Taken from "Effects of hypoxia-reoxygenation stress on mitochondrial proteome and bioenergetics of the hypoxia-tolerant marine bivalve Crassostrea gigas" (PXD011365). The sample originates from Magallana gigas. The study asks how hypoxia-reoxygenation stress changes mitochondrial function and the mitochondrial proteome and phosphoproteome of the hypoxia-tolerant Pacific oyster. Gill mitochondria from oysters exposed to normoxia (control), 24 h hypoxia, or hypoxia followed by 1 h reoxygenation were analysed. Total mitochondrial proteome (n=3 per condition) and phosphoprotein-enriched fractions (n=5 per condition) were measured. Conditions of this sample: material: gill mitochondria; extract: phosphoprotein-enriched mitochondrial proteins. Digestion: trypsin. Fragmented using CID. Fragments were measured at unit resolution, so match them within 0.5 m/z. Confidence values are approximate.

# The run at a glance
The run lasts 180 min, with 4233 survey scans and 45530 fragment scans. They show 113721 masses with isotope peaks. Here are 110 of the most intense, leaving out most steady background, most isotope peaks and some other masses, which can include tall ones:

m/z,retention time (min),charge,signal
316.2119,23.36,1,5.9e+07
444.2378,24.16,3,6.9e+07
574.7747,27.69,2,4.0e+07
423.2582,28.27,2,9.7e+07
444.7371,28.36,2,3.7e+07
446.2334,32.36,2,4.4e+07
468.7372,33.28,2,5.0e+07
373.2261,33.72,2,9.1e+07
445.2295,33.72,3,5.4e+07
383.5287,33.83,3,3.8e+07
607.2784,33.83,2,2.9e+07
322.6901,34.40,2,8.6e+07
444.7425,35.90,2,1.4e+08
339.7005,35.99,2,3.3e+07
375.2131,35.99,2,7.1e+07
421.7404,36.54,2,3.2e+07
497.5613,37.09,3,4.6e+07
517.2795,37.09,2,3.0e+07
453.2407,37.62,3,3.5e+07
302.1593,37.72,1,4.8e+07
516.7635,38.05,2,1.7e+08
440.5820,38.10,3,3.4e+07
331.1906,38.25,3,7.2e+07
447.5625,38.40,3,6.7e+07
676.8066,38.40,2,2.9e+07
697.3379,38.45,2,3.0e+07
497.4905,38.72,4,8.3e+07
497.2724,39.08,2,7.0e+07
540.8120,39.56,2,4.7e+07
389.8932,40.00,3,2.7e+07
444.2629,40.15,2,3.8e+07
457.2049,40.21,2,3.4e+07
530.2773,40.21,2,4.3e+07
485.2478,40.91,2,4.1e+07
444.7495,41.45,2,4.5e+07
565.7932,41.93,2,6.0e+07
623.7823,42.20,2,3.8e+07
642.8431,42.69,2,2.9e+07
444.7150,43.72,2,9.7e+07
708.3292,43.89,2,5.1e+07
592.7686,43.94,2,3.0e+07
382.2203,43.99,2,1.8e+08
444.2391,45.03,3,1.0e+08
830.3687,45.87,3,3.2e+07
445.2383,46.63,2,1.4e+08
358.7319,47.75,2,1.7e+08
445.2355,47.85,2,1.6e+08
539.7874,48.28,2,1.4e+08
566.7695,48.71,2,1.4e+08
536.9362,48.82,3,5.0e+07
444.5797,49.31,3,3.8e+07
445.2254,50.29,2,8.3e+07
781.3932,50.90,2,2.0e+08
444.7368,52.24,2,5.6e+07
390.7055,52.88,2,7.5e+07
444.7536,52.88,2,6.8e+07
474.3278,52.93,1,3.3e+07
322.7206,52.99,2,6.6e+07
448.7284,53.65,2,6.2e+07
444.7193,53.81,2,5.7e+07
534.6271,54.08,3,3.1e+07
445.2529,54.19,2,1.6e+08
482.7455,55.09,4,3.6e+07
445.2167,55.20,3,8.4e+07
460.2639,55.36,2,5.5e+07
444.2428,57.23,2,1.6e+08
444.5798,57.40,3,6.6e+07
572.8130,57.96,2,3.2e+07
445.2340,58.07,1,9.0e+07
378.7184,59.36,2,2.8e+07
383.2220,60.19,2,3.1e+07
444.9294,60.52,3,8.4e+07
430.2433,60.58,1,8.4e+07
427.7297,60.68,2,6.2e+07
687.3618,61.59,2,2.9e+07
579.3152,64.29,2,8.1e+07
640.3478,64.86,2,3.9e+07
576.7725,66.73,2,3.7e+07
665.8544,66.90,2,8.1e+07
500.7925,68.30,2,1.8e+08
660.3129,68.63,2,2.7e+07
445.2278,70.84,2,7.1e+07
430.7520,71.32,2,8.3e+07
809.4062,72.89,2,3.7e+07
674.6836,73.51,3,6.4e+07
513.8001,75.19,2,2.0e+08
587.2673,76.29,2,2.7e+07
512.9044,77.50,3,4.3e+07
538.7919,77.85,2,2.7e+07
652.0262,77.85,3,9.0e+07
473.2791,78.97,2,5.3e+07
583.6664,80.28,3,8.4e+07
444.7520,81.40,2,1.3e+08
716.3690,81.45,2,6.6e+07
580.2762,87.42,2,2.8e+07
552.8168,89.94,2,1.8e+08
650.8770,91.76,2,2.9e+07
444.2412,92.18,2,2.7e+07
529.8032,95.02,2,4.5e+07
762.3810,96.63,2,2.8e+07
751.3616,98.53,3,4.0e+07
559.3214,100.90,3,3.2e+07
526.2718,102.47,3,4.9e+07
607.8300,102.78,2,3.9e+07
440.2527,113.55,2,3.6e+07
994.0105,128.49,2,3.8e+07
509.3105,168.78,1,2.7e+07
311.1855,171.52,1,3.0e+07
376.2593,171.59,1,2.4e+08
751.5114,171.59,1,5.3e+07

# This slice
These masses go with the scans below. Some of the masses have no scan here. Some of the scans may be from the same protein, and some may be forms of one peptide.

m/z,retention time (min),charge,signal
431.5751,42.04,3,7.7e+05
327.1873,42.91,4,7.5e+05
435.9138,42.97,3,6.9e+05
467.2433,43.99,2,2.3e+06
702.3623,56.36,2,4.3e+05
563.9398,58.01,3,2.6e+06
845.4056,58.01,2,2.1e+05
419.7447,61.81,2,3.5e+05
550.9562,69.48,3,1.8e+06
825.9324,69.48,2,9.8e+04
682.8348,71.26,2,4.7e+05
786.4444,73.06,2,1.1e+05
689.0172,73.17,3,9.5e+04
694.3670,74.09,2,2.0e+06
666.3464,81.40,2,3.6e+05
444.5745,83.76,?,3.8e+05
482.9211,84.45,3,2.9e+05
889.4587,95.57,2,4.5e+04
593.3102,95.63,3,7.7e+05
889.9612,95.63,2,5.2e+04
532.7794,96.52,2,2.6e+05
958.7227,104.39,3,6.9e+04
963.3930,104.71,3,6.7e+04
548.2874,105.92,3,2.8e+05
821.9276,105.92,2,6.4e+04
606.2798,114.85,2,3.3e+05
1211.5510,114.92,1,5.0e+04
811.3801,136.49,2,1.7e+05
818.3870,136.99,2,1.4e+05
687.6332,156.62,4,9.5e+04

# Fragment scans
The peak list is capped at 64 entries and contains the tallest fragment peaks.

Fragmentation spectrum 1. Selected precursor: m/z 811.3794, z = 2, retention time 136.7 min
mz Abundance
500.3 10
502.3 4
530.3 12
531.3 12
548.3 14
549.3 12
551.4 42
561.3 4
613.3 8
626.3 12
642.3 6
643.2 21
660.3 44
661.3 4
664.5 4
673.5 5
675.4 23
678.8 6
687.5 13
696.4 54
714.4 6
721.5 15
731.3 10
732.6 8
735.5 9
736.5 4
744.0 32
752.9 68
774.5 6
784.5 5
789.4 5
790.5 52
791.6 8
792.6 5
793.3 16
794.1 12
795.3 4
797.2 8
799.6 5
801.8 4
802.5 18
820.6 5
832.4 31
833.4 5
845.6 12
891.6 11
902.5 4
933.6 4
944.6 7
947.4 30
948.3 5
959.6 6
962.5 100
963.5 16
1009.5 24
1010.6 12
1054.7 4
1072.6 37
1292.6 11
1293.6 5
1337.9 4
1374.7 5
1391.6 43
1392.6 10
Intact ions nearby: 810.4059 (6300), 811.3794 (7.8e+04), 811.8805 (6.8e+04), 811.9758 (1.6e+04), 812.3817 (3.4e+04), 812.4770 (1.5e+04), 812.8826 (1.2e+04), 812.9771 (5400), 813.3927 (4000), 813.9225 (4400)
Ion assignments:
675.4 → y6
790.5 → y7 +D
891.6 → y8 +T
962.5 → y9 +A
660.3 → b6
731.3 → b7 +A
832.4 → b8 +T
947.4 → b9 +D
1292.6 → b12 +PTF
1391.6 → b13 +V
944.6 → y9-H2O
642.3 → b6-H2O
643.2 → b6-NH3
802.5 → precursor-H2O²⁺
661.3 → b6 M+1
791.6 → y7 M+1
833.4 → b8 M+1
948.3 → b9 M+1
963.5 → y9 M+1
1293.6 → b12 M+1
Sequences that fit:
  DNNC(+57.02)GVATDPTFVIV: almost certain, 99%
Source protein: Counting factor associated protein D (A0A8W8NWQ5, Magallana gigas)

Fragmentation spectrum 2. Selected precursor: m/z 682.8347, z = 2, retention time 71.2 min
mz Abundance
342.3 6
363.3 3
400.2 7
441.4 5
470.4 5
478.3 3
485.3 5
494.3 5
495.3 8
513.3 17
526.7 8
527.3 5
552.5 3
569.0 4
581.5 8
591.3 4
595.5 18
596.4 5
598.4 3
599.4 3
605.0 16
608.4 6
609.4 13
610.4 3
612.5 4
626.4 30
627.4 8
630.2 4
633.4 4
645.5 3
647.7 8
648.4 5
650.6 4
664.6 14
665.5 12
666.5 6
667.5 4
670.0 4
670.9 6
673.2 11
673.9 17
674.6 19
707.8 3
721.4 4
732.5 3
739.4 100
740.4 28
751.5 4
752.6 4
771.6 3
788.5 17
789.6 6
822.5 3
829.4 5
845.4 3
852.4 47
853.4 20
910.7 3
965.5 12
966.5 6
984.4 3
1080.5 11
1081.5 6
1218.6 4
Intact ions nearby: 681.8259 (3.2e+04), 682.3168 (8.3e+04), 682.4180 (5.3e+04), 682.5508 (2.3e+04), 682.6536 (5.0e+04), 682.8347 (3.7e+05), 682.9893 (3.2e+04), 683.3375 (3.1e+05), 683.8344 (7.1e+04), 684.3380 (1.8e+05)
Ion assignments:
363.3 → y3 +TDK
494.3 → y4 +M
595.5 → y5 +T
739.4 → y7 +GS
852.4 → y8 +I
965.5 → y9 +L
1080.5 → y10 +D
605.0 → y11²⁺ +Q
633.4 → y12²⁺ +G
400.2 → b4
513.3 → b5 +L
626.4 → b6 +I
1218.6 → b12
721.4 → y7-H2O
495.3 → b5-H2O
608.4 → b6-H2O
609.4 → b6-NH3
984.4 → b10-H2O
485.3 → a5
598.4 → a6
673.9 → precursor-H2O²⁺
596.4 → y5 M+1
610.4 → b6-NH3 M+1
627.4 → b6 M+1
740.4 → y7 M+1
966.5 → y9 M+1
1081.5 → y10 M+1
Sequences that fit:
  VGQDLIGSTMTDK: highly likely, 90%
Source protein: Counting factor associated protein D (A0A8W8NWQ5, Magallana gigas)

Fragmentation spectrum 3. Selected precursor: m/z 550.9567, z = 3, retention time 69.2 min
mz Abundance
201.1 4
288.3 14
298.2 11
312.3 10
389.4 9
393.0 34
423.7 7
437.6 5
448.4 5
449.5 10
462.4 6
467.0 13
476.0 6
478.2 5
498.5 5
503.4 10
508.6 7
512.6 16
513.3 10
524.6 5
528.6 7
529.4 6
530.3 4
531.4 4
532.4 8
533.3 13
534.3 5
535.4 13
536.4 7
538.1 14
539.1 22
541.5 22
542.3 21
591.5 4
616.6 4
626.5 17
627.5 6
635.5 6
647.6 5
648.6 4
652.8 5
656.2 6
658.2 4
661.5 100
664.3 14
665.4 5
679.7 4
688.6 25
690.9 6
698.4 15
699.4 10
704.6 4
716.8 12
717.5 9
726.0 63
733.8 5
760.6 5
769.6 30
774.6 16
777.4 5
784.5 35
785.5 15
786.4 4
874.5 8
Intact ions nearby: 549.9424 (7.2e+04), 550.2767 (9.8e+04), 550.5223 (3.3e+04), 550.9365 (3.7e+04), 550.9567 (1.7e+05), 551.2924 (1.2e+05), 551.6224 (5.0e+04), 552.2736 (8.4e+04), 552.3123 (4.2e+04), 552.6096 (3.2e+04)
Ion assignments: none
Sequences that fit: unknown

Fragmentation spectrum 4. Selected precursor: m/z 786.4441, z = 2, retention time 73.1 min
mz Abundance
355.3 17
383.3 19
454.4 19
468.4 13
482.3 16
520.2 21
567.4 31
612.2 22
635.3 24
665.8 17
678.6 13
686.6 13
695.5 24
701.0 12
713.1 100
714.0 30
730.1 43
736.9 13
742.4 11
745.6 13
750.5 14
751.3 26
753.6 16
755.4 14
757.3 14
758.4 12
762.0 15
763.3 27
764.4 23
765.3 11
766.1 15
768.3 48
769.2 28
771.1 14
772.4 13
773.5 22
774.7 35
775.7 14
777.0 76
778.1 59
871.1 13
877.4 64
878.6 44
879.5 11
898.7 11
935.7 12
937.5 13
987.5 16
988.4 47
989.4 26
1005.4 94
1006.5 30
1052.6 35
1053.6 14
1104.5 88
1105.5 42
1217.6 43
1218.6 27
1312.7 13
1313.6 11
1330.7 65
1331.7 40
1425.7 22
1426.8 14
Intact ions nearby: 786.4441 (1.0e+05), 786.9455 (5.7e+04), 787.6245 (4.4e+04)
Ion assignments:
520.2 → y4
635.3 → y5 +D
763.3 → y6 +Q
877.4 → y7 +N
1005.4 → y8 +Q
1104.5 → y9 +V
1217.6 → y10 +L
1330.7 → y11 +L
665.8 → y11²⁺
730.1 → y12²⁺ +K
355.3 → b3 +IKL
468.4 → b4 +L
567.4 → b5 +V
695.5 → b6 +Q
937.5 → b8 +NQ
1052.6 → b9 +D
1312.7 → b11 +EM
1425.7 → b12 +L
1006.5 → y8 M+1
1053.6 → b9 M+1
1105.5 → y9 M+1
1218.6 → y10 M+1
1331.7 → y11 M+1
1426.8 → b12 M+1
Sequences that fit:
  IKLLVQNQDEMLK: almost certain, 99%
Source protein: ADP/ATP translocase (CGI_10025401, K1R0Y9, Magallana gigas)

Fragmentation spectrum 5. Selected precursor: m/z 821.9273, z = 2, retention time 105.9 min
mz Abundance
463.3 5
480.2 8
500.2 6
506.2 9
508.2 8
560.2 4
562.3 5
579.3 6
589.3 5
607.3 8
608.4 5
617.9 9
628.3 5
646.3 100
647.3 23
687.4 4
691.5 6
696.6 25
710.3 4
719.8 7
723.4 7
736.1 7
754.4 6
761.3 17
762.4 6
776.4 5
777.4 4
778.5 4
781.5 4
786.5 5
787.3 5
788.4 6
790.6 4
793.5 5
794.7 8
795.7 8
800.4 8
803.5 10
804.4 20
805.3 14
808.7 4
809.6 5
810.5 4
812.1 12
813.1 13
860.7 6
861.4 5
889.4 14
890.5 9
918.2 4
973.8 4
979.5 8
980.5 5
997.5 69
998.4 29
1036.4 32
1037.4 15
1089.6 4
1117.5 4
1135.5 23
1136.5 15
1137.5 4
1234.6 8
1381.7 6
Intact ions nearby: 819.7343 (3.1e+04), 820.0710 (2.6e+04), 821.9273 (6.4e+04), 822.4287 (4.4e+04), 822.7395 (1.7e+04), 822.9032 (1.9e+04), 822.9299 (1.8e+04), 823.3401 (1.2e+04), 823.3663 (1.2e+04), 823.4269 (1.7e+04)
Ion assignments:
646.3 → y6
761.3 → y7 +D
889.4 → y8 +K
1036.4 → y9 +F
1135.5 → y10 +V
1234.6 → y11 +V
617.9 → y11²⁺
793.5 → y14²⁺ +FGF
508.2 → b5
607.3 → b6 +V
754.4 → b7 +F
997.5 → b9 +KD
628.3 → y6-H2O
1117.5 → y10-H2O
589.3 → b6-H2O
979.5 → b9-H2O
480.2 → a5
579.3 → a6
813.1 → precursor-H2O²⁺
647.3 → y6 M+1
762.4 → y7 M+1
890.5 → y8 M+1
998.4 → b9 M+1
1037.4 → y9 M+1
1136.5 → y10 M+1
Sequences that fit:
  GFGFVVFKDPSTVDK: almost certain, 99%
Source protein: RRM domain-containing protein (A0A8W8HST6, Magallana gigas)

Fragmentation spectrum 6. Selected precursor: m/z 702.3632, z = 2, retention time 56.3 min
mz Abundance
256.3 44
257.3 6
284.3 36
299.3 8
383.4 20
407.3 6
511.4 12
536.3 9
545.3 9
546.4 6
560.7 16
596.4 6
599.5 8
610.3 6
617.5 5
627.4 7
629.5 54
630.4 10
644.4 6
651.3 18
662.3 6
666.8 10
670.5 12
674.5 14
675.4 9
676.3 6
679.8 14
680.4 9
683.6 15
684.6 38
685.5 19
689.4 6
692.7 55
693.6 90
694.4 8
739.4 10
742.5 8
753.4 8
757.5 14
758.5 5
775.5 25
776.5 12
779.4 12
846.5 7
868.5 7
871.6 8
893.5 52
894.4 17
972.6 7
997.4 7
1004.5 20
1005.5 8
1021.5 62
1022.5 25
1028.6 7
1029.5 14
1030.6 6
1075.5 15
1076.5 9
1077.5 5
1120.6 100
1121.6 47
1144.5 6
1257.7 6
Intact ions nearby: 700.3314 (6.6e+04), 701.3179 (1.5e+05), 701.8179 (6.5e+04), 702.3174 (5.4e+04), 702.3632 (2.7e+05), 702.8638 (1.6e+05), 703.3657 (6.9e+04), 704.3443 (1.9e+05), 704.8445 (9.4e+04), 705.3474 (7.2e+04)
Ion assignments:
407.3 → y3 +M(+15.99)LK
536.3 → y4 +E
651.3 → y5 +D
779.4 → y6 +Q
893.5 → y7 +N
1021.5 → y8 +Q
1120.6 → y9 +V
560.7 → y9²⁺
617.5 → y10²⁺ +L
284.3 → b2 +(+57.02)-LL
383.4 → b3 +V
511.4 → b4 +Q
753.4 → b6 +NQ
868.5 → b7 +D
997.4 → b8 +E
1144.5 → b9 +M(+15.99)
1257.7 → b10 +L
1004.5 → y8-NH3
256.3 → a2
693.6 → precursor-H2O²⁺
894.4 → y7 M+1
1005.5 → y8-NH3 M+1
1022.5 → y8 M+1
1121.6 → y9 M+1
Sequences that fit:
  (+57.02)-LLVQNQDEM(+15.99)LK: more likely than not, 80%
  other: less likely, 20%
Source protein: ADP/ATP translocase (CGI_10025401, K1R0Y9, Magallana gigas), if the peptide is right

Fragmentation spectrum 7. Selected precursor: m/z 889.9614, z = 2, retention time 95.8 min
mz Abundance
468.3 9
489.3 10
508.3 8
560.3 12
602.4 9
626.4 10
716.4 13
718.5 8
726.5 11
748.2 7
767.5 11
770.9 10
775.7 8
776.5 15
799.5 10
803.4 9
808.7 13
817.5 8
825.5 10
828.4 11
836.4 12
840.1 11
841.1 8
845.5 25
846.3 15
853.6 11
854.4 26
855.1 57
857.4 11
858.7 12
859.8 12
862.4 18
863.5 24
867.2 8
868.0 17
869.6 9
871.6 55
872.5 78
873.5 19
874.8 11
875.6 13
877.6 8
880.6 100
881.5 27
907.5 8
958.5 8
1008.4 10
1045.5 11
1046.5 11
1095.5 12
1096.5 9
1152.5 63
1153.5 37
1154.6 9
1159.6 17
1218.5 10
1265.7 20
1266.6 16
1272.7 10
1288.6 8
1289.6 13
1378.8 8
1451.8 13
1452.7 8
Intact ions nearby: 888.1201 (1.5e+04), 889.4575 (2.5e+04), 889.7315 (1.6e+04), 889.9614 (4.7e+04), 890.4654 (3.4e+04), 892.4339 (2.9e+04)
Ion assignments:
560.3 → y4
776.5 → y6 +TD
907.5 → y7 +M
1008.4 → y8 +T
1095.5 → y9 +S
1152.5 → y10 +G
1265.7 → y11 +I
1378.8 → y12 +L
840.1 → y15²⁺ +GQD
626.4 → b6
871.6 → b9 +GST
1218.5 → b12 +MTD
854.4 → b9-NH3
880.6 → precursor-H2O²⁺
1096.5 → y9 M+1
1153.5 → y10 M+1
1266.6 → y11 M+1
Sequences that fit:
  VGQDLIGSTMTDKWVK isolated at M+1: almost certain, 99%
Source protein: Counting factor associated protein D (A0A8W8NWQ5, Magallana gigas)

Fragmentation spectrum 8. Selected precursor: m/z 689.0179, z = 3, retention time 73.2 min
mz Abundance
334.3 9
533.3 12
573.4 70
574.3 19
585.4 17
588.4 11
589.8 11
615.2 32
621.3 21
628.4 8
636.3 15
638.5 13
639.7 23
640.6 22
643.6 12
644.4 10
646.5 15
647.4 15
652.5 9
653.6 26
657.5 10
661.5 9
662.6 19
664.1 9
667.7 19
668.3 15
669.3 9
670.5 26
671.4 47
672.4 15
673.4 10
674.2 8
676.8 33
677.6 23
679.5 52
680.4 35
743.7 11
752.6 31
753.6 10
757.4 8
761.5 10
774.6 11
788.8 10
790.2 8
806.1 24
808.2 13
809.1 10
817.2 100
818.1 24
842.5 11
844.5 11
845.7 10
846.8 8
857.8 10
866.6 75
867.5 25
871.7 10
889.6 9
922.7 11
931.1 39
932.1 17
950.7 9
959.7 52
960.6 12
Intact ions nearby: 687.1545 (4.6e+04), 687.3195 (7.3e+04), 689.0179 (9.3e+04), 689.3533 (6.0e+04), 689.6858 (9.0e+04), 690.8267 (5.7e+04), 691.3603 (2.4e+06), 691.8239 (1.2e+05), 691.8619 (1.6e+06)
Ion assignments:
533.3 → y4
646.5 → y5 +L
761.5 → y6 +D
889.6 → y7 +Q
615.2 → y10²⁺ +VLK
752.6 → y12²⁺ +NC(+57.02)
817.2 → y13²⁺ +E
866.6 → y14²⁺ +V
931.1 → y15²⁺ +E
959.7 → y16²⁺ +G
628.4 → y5-H2O
Sequences that fit:
  FGEVENC(+57.02)VLKQDLETKR: almost certain, 99%
Source protein: RRM domain-containing protein (A0A8W8HST6, Magallana gigas)

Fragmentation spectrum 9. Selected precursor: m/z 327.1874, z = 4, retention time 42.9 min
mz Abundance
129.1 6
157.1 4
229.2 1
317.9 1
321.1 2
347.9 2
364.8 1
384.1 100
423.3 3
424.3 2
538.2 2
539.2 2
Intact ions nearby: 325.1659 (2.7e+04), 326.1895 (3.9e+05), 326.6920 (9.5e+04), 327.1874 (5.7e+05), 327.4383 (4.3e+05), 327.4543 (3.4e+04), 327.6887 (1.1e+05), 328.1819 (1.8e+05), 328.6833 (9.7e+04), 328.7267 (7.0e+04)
Ion assignments:
347.9 → y6²⁺
129.1 → a2
384.1 → y10³⁺ or b4
Sequences that fit:
  GVVKDIIHDPGR: highly likely, 90%
Source protein: Large ribosomal subunit protein uL2 (A0A8W8MW71, Magallana gigas)

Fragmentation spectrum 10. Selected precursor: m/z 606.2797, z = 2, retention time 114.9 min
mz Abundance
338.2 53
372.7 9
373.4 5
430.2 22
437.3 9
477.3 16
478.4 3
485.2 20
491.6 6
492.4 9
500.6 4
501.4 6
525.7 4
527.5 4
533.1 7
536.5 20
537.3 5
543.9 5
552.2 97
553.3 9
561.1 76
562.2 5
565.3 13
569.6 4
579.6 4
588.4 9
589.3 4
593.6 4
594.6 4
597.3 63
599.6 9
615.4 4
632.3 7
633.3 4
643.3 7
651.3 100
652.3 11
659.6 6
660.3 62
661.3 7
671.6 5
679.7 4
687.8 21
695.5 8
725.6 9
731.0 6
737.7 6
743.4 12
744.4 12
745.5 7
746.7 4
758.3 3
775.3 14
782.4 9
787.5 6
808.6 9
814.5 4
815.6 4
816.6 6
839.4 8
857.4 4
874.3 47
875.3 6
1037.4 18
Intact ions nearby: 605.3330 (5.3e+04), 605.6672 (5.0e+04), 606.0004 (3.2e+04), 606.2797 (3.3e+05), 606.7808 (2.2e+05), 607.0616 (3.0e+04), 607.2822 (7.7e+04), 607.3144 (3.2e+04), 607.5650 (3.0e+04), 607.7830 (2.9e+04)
Ion assignments:
338.2 → y2 +YR
437.3 → y3 +V
552.2 → y4 +D
651.3 → y5 +V
782.4 → y6 +M
839.4 → y7 +G
477.3 → y8²⁺ +N
430.2 → b4
561.1 → b5 +M
660.3 → b6 +V
775.3 → b7 +D
874.3 → b8 +V
1037.4 → b9 +Y
643.3 → b6-NH3
758.3 → b7-NH3
632.3 → a6
597.3 → precursor-H2O²⁺
553.3 → y4 M+1
562.2 → b5 M+1
652.3 → y5 M+1
661.3 → b6 M+1
875.3 → b8 M+1
Sequences that fit:
  (-17.03)-QFNGMVDVYR: almost certain, 99%
Source protein: ADP/ATP translocase (CGI_10025401, K1R0Y9, Magallana gigas)

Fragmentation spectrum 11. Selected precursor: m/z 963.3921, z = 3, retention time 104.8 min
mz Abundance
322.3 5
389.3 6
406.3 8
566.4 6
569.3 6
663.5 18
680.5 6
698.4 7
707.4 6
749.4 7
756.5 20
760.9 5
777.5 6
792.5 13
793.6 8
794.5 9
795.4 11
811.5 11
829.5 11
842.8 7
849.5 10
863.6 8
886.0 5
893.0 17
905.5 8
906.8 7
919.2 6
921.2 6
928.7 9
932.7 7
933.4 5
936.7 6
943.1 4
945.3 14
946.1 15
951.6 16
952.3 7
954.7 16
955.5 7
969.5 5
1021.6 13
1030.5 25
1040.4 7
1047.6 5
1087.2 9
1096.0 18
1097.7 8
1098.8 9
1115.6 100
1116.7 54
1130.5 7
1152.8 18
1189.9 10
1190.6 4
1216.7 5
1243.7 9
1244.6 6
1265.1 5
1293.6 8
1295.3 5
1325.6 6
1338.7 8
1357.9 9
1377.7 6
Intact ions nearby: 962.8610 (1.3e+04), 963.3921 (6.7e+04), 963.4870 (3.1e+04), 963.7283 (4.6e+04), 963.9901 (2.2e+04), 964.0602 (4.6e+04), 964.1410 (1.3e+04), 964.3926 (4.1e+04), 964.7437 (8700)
Ion assignments:
322.3 → y2 +FR
566.4 → y4 +ED
795.4 → y7 +DGG
969.5 → y8 +C(+71.04)
1040.4 → y9 +A
1325.6 → y12 +GNN
663.5 → y12²⁺
756.5 → y14²⁺ +GE
849.5 → y15²⁺ +W
893.0 → y16²⁺ +S
1030.5 → y18²⁺ +DC(+57.02)
1216.7 → y21²⁺ +QLM
698.4 → b6
829.5 → b7 +M
1377.7 → b11
1047.6 → b18²⁺
1357.9 → b24²⁺
777.5 → y7-H2O
1021.6 → y18-H2O²⁺
951.6 → b17-H2O²⁺
1096.0 → y19²⁺ or b19-H2O²⁺
1152.8 → y20²⁺ or b21-H2O²⁺
Sequences that fit:
  LSQQQLMDC(+57.02)SWGEGNNAC(+71.04)DGGEDFR: highly likely, 90%
Source protein: Counting factor associated protein D (A0A8W8NWQ5, Magallana gigas)

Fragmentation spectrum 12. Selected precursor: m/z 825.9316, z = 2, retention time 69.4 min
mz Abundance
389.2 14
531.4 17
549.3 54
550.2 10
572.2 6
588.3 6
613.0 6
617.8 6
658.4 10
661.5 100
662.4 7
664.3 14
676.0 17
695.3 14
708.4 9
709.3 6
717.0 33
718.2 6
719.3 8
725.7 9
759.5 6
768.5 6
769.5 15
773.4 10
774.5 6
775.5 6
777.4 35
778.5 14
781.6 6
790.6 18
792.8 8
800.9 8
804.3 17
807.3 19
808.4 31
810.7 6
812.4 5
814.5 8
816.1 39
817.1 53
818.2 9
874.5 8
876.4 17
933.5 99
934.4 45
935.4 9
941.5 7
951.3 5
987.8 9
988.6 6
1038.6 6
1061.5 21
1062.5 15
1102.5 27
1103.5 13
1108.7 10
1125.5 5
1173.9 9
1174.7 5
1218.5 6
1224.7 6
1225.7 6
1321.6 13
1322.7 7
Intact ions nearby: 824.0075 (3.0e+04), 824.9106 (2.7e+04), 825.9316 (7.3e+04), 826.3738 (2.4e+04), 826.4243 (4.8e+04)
Ion assignments:
549.3 → y4
664.3 → y5 +D
777.4 → y6 +I
876.4 → y7 +V
933.5 → y8 +G
1061.5 → y9 +K
531.4 → y9²⁺
1224.7 → y10 +Y
613.0 → y10²⁺
1321.6 → y11 +P
661.5 → y11²⁺
769.5 → y13²⁺ +SE
874.5 → b8
1102.5 → b10 +ID
717.0 → y12-H2O²⁺
572.2 → b5-H2O
817.1 → precursor-H2O²⁺
550.2 → y4 M+1
778.5 → y6 M+1
934.4 → y8 M+1
1062.5 → y9 M+1
1103.5 → b10 M+1
1322.7 → y11 M+1
Sequences that fit:
  LSEPYKGVIDC(+71.04)TVR: more likely than not, 70%
  other: less likely, 30%
Source protein: ADP/ATP translocase (CGI_10025401, K1R0Y9, Magallana gigas), if the peptide is right

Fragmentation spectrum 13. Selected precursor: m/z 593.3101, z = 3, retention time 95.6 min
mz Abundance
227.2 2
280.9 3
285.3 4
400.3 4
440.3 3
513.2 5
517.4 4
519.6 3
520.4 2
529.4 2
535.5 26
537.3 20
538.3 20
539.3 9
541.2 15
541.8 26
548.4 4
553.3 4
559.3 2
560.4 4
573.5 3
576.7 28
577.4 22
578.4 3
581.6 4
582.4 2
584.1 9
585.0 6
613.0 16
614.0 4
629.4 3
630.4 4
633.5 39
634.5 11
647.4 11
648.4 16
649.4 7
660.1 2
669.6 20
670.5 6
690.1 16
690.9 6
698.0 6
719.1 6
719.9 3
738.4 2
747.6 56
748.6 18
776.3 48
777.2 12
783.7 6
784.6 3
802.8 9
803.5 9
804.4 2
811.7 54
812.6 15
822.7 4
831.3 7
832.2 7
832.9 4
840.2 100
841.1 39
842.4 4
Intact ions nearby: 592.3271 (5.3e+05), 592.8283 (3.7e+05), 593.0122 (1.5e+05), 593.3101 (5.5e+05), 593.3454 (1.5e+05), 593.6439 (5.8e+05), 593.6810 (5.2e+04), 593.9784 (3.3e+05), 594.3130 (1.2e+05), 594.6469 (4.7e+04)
Compared with scan 2, the neutral mass is about 413.25 Da heavier. Recurring here: scan 2's b4 and b5. Shifted by that mass, divided by the ion's charge: scan 2's y3 to 776.3 (y6 here), y11²⁺ to 811.7 (y14²⁺ here), y12²⁺ to 840.2 (y15²⁺ here).
Ion assignments:
560.4 → y4
776.3 → y6 +TD
548.4 → y9²⁺ +STM
576.7 → y10²⁺ +G
633.5 → y11²⁺ +I
690.1 → y12²⁺ +L
747.6 → y13²⁺ +D
811.7 → y14²⁺ +Q
840.2 → y15²⁺ +G
285.3 → b3 +VGQ
400.3 → b4 +D
513.2 → b5 +L
777.2 → y6 M+1
Sequences that fit:
  VGQDLIGSTMTDKWVK: almost certain, 99%
Source protein: Counting factor associated protein D (A0A8W8NWQ5, Magallana gigas)

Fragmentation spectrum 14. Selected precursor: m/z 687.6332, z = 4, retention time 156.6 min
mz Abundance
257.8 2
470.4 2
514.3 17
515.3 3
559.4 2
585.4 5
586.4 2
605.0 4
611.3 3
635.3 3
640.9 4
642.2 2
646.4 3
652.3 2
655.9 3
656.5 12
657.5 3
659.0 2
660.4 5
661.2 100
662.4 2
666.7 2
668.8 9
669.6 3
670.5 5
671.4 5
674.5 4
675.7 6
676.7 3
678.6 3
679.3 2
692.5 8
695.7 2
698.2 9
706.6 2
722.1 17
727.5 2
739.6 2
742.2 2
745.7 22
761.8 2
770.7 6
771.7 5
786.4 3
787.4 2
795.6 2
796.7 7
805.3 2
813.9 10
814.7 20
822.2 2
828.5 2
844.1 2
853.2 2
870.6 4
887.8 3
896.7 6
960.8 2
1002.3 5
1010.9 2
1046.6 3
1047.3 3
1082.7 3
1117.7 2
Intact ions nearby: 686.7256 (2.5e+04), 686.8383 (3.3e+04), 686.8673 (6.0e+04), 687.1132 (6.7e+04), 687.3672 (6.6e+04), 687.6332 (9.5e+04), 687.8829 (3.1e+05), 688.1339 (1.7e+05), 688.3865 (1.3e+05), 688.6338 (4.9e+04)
Ion assignments:
514.3 → y4
585.4 → y5 +A
656.5 → y6 +A
727.5 → y7 +A
828.5 → y8 +T
770.7 → y16²⁺
813.9 → y17²⁺ +S
870.6 → y18²⁺ +L
796.7 → b16²⁺
853.2 → b17²⁺ +I
896.7 → b18²⁺ +S
1046.6 → b21²⁺ +KTA
722.1 → b22³⁺ +A
745.7 → b23³⁺ +A
668.8 → b13²⁺ or b20-H2O³⁺
692.5 → b21-H2O³⁺ or b21-NH3³⁺
698.2 → b21³⁺ or y14-NH3²⁺
515.3 → y4 M+1
586.4 → y5 M+1
657.5 → y6 M+1
Sequences that fit:
  KLSFAENFALSGAAAIISKTAAAPIER: almost certain, 99%
Source protein: ADP/ATP translocase (CGI_10025401, K1R0Y9, Magallana gigas)

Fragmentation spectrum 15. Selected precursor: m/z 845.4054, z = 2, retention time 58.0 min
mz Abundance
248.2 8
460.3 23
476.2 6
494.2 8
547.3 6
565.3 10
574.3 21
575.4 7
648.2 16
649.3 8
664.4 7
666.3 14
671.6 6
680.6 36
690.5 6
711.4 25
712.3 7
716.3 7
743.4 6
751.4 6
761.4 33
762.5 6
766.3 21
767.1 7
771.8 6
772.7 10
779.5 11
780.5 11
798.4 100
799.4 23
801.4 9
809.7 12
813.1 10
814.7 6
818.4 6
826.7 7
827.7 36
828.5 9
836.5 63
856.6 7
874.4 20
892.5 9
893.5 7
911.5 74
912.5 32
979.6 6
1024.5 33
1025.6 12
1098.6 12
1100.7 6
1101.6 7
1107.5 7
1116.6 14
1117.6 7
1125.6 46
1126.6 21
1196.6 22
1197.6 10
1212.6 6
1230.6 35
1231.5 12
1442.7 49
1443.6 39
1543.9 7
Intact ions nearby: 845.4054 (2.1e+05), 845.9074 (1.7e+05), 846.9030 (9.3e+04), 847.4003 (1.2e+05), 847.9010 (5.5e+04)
Ion assignments:
248.2 → y2 +TK
460.3 → y4 +PD
574.3 → y5 +N
711.4 → y6 +H
798.4 → y7 +S
911.5 → y8 +I
1024.5 → y9 +I
1125.6 → y10 +T
1196.6 → y11 +A
680.6 → y12²⁺ +Y
766.3 → y14²⁺ +GD
494.2 → b5
565.3 → b6 +A
666.3 → b7 +T
779.5 → b8 +I
892.5 → b9 +I
979.6 → b10 +S
1116.6 → b11 +H
1230.6 → b12 +N
664.4 → b13²⁺ +P
1442.7 → b14 +D
1543.9 → b15 +T
1107.5 → y10-H2O
476.2 → b5-H2O
547.3 → b6-H2O
648.2 → b7-H2O
761.4 → b8-H2O
874.4 → b9-H2O
1098.6 → b11-H2O
1212.6 → b12-H2O
751.4 → a8
836.5 → precursor-H2O²⁺
575.4 → y5 M+1
649.3 → b7-H2O M+1
712.3 → y6 M+1
762.5 → b8-H2O M+1
799.4 → y7 M+1
912.5 → y8 M+1
1025.6 → y9 M+1
1117.6 → b11 M+1
1126.6 → y10 M+1
1197.6 → y11 M+1
1231.5 → b12 M+1
1443.6 → b14 M+1
Sequences that fit:
  ASGDYATIISHNPDTK: almost certain, 99%
Source protein: Large ribosomal subunit protein uL2 (A0A8W8MW71, Magallana gigas)

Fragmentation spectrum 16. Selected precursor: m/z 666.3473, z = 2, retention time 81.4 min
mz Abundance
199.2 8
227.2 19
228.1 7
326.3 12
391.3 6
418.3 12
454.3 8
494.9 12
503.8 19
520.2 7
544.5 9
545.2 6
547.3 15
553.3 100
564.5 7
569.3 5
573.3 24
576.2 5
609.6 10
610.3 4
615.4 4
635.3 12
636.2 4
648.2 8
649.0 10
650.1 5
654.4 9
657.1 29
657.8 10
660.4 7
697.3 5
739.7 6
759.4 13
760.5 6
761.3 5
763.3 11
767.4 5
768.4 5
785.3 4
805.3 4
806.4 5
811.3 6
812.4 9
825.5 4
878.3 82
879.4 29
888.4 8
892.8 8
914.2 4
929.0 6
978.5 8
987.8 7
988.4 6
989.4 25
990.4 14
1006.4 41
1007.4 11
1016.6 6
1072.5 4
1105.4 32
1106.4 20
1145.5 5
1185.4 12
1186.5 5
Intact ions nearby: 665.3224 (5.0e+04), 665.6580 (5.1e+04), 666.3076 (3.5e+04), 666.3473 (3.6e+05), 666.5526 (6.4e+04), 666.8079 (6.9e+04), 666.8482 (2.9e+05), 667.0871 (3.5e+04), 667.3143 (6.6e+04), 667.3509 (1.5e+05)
Relative to scan 4, the neutral mass is about 240.19 Da lighter. Shared peaks include that scan's y4, y5 and y6. Moved by the same mass: scan 4's b8 to 697.3 (b6 here), b9 to 812.4 (b7 here), b11 to 1072.5 (b9 here), b12 to 1185.4 (b10 here).
Ion assignments:
391.3 → y3 +MLK
520.2 → y4 +E
635.3 → y5 +D
763.3 → y6 +Q
878.3 → y7 +N(+0.98)
1006.4 → y8 +Q
503.8 → y8²⁺
1105.4 → y9 +V
553.3 → y9²⁺
227.2 → b2 +LL
326.3 → b3 +V
454.3 → b4 +Q
569.3 → b5 +N(+0.98)
697.3 → b6 +Q
812.4 → b7 +D
1072.5 → b9 +EM
1185.4 → b10 +L
988.4 → y8-H2O
989.4 → y8-NH3
494.9 → y8-H2O²⁺
199.2 → a2
657.1 → precursor-H2O²⁺
636.2 → y5 M+1
879.4 → y7 M+1
990.4 → y8-NH3 M+1
1007.4 → y8 M+1
1106.4 → y9 M+1
1186.5 → b10 M+1
Sequences that fit:
  LLVQN(+0.98)QDEMLK: almost certain, 98%
Source protein: ADP/ATP translocase (CGI_10025401, K1R0Y9, Magallana gigas)

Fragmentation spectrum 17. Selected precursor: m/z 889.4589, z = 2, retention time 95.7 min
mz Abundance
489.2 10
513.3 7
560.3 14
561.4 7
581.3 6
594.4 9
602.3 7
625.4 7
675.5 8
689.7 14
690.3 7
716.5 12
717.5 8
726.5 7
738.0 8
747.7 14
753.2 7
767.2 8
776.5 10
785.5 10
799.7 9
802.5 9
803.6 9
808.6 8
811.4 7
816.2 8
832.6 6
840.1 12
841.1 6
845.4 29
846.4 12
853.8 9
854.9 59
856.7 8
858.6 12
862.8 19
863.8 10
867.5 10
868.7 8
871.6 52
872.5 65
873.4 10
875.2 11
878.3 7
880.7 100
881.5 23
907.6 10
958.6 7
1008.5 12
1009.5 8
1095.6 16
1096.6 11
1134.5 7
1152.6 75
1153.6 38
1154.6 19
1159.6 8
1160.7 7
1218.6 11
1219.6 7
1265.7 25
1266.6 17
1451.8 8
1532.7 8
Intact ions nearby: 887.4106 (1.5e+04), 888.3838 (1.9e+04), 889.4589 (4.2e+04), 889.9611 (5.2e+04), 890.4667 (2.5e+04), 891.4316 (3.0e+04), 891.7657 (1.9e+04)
Same neutral mass as scan 13, in a different charge state and at about the same time. Recurring here: that scan's b5, y4, y6, y14²⁺ and y15²⁺.
Ion assignments:
560.3 → y4
675.5 → y5 +D
776.5 → y6 +T
907.6 → y7 +M
1008.5 → y8 +T
1095.6 → y9 +S
1152.6 → y10 +G
1265.7 → y11 +I
811.4 → y14²⁺ +QDL
840.1 → y15²⁺ +G
513.3 → b5
871.6 → b9
1218.6 → b12 +MTD
1532.7 → b14 +KW
1134.5 → y10-H2O
802.5 → y14-H2O²⁺
880.7 → precursor-H2O²⁺
561.4 → y4 M+1
1009.5 → y8 M+1
1096.6 → y9 M+1
1153.6 → y10 M+1
1219.6 → b12 M+1
1266.6 → y11 M+1
Sequences that fit:
  VGQDLIGSTMTDKWVK: almost certain, 99%
Source protein: Counting factor associated protein D (A0A8W8NWQ5, Magallana gigas)

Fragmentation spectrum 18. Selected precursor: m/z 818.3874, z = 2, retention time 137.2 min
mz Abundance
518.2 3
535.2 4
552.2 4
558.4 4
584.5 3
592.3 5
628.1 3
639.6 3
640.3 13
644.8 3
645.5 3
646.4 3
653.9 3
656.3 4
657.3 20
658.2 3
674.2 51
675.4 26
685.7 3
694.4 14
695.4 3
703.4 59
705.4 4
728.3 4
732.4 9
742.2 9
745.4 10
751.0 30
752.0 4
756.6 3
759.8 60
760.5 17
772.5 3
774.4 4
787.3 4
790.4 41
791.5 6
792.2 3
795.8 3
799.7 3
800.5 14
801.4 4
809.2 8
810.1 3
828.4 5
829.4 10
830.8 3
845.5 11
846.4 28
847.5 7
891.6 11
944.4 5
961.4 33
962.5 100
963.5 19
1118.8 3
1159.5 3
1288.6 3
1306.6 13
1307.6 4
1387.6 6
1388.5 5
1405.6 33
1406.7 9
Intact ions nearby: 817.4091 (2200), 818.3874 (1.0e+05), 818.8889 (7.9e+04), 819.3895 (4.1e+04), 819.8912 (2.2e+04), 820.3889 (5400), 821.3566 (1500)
Ion assignments: none
Sequences that fit: unidentified

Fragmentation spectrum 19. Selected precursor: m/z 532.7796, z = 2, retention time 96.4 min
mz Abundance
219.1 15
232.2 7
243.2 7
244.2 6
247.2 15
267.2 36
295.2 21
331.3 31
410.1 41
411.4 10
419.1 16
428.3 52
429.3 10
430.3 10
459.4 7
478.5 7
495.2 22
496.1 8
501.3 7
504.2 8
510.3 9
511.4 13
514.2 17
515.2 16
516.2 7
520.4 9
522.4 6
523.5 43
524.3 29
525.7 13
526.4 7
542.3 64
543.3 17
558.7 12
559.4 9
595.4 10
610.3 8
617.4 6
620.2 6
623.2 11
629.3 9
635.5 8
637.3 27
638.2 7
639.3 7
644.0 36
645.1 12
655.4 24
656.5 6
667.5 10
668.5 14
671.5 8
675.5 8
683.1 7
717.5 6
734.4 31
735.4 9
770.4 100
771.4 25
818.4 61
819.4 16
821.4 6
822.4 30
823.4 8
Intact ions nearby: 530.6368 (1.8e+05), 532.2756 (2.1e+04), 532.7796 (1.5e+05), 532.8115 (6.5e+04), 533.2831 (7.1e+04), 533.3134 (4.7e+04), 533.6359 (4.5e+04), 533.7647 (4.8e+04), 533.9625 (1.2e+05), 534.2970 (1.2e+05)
Ion assignments:
232.2 → y2 +GR
331.3 → y3 +V
428.3 → y4 +P
542.3 → y5 +N
655.4 → y6 +I
770.4 → y7 +D
459.4 → y8²⁺ +F
295.2 → b2 +FF
410.1 → b3 +D
637.3 → b5 +IN
734.4 → b6 +P
620.2 → b5-NH3
717.5 → b6-NH3
267.2 → a2
429.3 → y4 M+1
543.3 → y5 M+1
638.2 → b5 M+1
656.5 → y6 M+1
735.4 → b6 M+1
771.4 → y7 M+1
Sequences that fit:
  FFDINPVGR: almost certain, 99%
Source protein: Cystic fibrosis transmembrane conductance regulator (A0A8W8IQ92, Magallana gigas)

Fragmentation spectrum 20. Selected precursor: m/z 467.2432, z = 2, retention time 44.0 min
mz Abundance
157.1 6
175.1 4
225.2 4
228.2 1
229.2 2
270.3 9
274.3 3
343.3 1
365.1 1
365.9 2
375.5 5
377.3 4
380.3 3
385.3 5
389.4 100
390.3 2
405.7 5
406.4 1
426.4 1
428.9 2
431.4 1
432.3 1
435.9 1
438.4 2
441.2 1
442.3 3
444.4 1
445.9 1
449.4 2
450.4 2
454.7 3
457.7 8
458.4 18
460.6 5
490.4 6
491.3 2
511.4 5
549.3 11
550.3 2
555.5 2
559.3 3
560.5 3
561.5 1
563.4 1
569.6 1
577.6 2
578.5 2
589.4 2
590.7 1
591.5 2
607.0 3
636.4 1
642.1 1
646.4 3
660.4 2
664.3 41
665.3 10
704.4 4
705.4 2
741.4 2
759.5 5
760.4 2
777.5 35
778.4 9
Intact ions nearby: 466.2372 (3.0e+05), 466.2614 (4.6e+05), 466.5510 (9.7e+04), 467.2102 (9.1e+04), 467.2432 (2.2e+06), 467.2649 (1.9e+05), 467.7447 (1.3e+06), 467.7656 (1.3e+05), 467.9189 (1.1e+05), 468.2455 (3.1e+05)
Ion assignments:
175.1 → y1 +R
274.3 → y2 +V
549.3 → y4 +C(+71.04)T
664.3 → y5 +D
777.5 → y6 +I
389.4 → y6²⁺
270.3 → b3 +GVI
385.3 → b4 +D
559.3 → b5 +C(+71.04)
646.4 → y5-H2O
458.4 → precursor-H2O²⁺
550.3 → y4 M+1
665.3 → y5 M+1
778.4 → y6 M+1
Sequences that fit:
  GVIDC(+71.04)TVR: highly likely, 90%
Source protein: ADP/ATP translocase (CGI_10025401, K1R0Y9, Magallana gigas)

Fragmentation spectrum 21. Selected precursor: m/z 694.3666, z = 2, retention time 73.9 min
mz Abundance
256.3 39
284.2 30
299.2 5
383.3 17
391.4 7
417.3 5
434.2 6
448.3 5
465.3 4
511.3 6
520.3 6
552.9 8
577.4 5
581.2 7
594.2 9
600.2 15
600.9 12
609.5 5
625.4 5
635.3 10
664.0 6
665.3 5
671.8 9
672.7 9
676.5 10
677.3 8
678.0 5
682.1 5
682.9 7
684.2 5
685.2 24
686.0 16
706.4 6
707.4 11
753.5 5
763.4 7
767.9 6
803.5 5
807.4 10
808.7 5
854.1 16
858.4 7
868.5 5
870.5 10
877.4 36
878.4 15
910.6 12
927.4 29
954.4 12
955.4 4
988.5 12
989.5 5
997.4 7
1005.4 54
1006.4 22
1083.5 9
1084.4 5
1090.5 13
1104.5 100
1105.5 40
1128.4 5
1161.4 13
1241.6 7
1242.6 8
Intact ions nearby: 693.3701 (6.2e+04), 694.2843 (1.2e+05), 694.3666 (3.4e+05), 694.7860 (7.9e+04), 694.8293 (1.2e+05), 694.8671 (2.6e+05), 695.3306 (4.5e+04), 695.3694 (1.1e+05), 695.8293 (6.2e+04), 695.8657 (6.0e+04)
Compared with scan 16, the neutral mass is about 56.04 Da heavier. Shared peaks include that scan's y3, y4, y5, y6 and y9²⁺. Shifted by that mass: scan 16's b5 to 625.4, b6 to 753.5, b7 to 868.5, b9 to 1128.4, b10 to 1241.6.
Ion assignments:
391.4 → y3 +MLK
520.3 → y4 +E
635.3 → y5 +D
763.4 → y6 +Q
877.4 → y7 +N
1005.4 → y8 +Q
1104.5 → y9 +V
552.9 → y9²⁺
609.5 → y10²⁺ +L
284.2 → b2 +(+57.02)-LL
383.3 → b3 +V
511.3 → b4 +Q
625.4 → b5 +N
753.5 → b6 +Q
868.5 → b7 +D
997.4 → b8 +E
1128.4 → b9 +M
1241.6 → b10 +L
988.5 → y8-NH3
256.3 → a2
685.2 → precursor-H2O²⁺
878.4 → y7 M+1
989.5 → y8-NH3 M+1
1006.4 → y8 M+1
1105.5 → y9 M+1
Sequences that fit:
  (+57.02)-LLVQNQDEMLK: highly likely, 85%
  other: less likely, 15%
Source protein: ADP/ATP translocase (CGI_10025401, K1R0Y9, Magallana gigas)

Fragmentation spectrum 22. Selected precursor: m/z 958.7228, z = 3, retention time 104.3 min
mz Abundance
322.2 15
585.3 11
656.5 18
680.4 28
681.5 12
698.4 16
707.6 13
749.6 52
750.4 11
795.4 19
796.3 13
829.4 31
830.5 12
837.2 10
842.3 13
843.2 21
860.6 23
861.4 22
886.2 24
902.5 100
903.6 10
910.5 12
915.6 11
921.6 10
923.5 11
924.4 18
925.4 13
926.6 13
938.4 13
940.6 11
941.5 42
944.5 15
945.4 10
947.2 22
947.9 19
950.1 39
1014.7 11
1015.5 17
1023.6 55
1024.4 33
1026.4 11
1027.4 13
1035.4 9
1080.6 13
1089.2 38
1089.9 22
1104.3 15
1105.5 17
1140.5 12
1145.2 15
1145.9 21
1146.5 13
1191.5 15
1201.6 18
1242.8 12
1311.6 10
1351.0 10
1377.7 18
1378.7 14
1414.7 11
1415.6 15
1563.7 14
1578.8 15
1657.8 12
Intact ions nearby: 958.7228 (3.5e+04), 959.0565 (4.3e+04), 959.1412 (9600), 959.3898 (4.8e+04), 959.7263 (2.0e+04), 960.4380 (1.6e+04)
Compared with scan 11, this peptide measures about 14.01 Da lighter. Shared peaks include that scan's b6, b7, b11, y2 and y7. Shifted by that mass, divided by the ion's charge: that scan's y9 to 1026.4, y12 to 1311.6, y12²⁺ to 656.5, y14²⁺ to 749.6, y15²⁺ to 842.3.
Ion assignments:
322.2 → y2 +FR
680.4 → y6
795.4 → y7 +D
1026.4 → y9 +AC(+57.02)
1140.5 → y10 +N
1311.6 → y12 +GN
656.5 → y12²⁺
749.6 → y14²⁺ +GE
842.3 → y15²⁺ +W
886.2 → y16²⁺ +S
1023.6 → y18²⁺ +DC(+57.02)
585.3 → b5
698.4 → b6 +L
829.4 → b7 +M
944.5 → b8 +D
1191.5 → b10 +C(+57.02)S
1377.7 → b11 +W
1563.7 → b13 +GE
938.4 → y8-NH3
1089.2 → y19²⁺ or b19-H2O²⁺
1145.9 → y20²⁺ or b21-H2O²⁺
681.5 → y6 M+1
796.3 → y7 M+1
830.5 → b7 M+1
945.4 → b8 M+1
1378.7 → b11 M+1
Sequences that fit:
  LSQQQLMDC(+57.02)SWGEGNNAC(+57.02)DGGEDFR: almost certain, 99%
Source protein: Counting factor associated protein D (A0A8W8NWQ5, Magallana gigas)

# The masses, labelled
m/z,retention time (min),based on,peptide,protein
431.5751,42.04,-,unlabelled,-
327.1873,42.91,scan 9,GVVKDIIHDPGR,Large ribosomal subunit protein uL2 (A0A8W8MW71)
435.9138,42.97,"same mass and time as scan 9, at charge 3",GVVKDIIHDPGR,Large ribosomal subunit protein uL2 (A0A8W8MW71)
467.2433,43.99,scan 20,GVIDC(+71.04)TVR,ADP/ATP translocase (K1R0Y9)
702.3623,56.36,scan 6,(+57.02)-LLVQNQDEM(+15.99)LK (uncertain),"ADP/ATP translocase (K1R0Y9), if the peptide is right"
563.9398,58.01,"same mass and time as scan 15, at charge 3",ASGDYATIISHNPDTK,Large ribosomal subunit protein uL2 (A0A8W8MW71)
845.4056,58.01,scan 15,ASGDYATIISHNPDTK,Large ribosomal subunit protein uL2 (A0A8W8MW71)
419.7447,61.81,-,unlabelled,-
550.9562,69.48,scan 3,unlabelled,-
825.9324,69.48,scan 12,LSEPYKGVIDC(+71.04)TVR (uncertain),"ADP/ATP translocase (K1R0Y9), if the peptide is right"
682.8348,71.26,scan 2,VGQDLIGSTMTDK,Counting factor associated protein D (A0A8W8NWQ5)
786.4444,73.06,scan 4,IKLLVQNQDEMLK,ADP/ATP translocase (K1R0Y9)
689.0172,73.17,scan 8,FGEVENC(+57.02)VLKQDLETKR,RRM domain-containing protein (A0A8W8HST6)
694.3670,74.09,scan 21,(+57.02)-LLVQNQDEMLK,ADP/ATP translocase (K1R0Y9)
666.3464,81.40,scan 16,LLVQN(+0.98)QDEMLK,ADP/ATP translocase (K1R0Y9)
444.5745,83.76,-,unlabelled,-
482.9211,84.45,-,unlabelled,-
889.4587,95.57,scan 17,VGQDLIGSTMTDKWVK,Counting factor associated protein D (A0A8W8NWQ5)
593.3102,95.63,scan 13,VGQDLIGSTMTDKWVK,Counting factor associated protein D (A0A8W8NWQ5)
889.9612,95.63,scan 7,VGQDLIGSTMTDKWVK isolated at M+1,Counting factor associated protein D (A0A8W8NWQ5)
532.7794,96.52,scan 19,FFDINPVGR,Cystic fibrosis transmembrane conductance regulator (A0A8W8IQ92)
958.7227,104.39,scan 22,LSQQQLMDC(+57.02)SWGEGNNAC(+57.02)DGGEDFR,Counting factor associated protein D (A0A8W8NWQ5)
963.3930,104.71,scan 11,LSQQQLMDC(+57.02)SWGEGNNAC(+71.04)DGGEDFR,Counting factor associated protein D (A0A8W8NWQ5)
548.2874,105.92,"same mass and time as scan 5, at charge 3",GFGFVVFKDPSTVDK,RRM domain-containing protein (A0A8W8HST6)
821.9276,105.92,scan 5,GFGFVVFKDPSTVDK,RRM domain-containing protein (A0A8W8HST6)
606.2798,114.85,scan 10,(-17.03)-QFNGMVDVYR,ADP/ATP translocase (K1R0Y9)
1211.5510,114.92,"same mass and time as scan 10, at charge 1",(-17.03)-QFNGMVDVYR,ADP/ATP translocase (K1R0Y9)
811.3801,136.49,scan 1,DNNC(+57.02)GVATDPTFVIV,Counting factor associated protein D (A0A8W8NWQ5)
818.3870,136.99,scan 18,unlabelled,-
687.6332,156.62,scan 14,KLSFAENFALSGAAAIISKTAAAPIER,ADP/ATP translocase (K1R0Y9)

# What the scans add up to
- Scans 1, 2, 7, 11, 13, 17 and 22: 4 peptides of Counting factor associated protein D (A0A8W8NWQ5, Magallana gigas). These scans cover residues 122-137, 368-392 and 524-538 of its 538 residues.
- Scans 4, 10, 14, 16, 20 and 21: 5 peptides of ADP/ATP translocase (CGI_10025401, K1R0Y9, Magallana gigas). These scans cover residues 5-44, 54-61 and 155-164 of its 306 residues. Scans 6 and 12 may belong here too.
- Scans 5 and 8: 2 peptides of RRM domain-containing protein (A0A8W8HST6, Magallana gigas). These scans cover residues 81-97 and 100-114 of its 320 residues.
- Scans 9 and 15: 2 peptides of Large ribosomal subunit protein uL2 (A0A8W8MW71, Magallana gigas). These scans cover residues 43-54 and 129-144 of its 258 residues.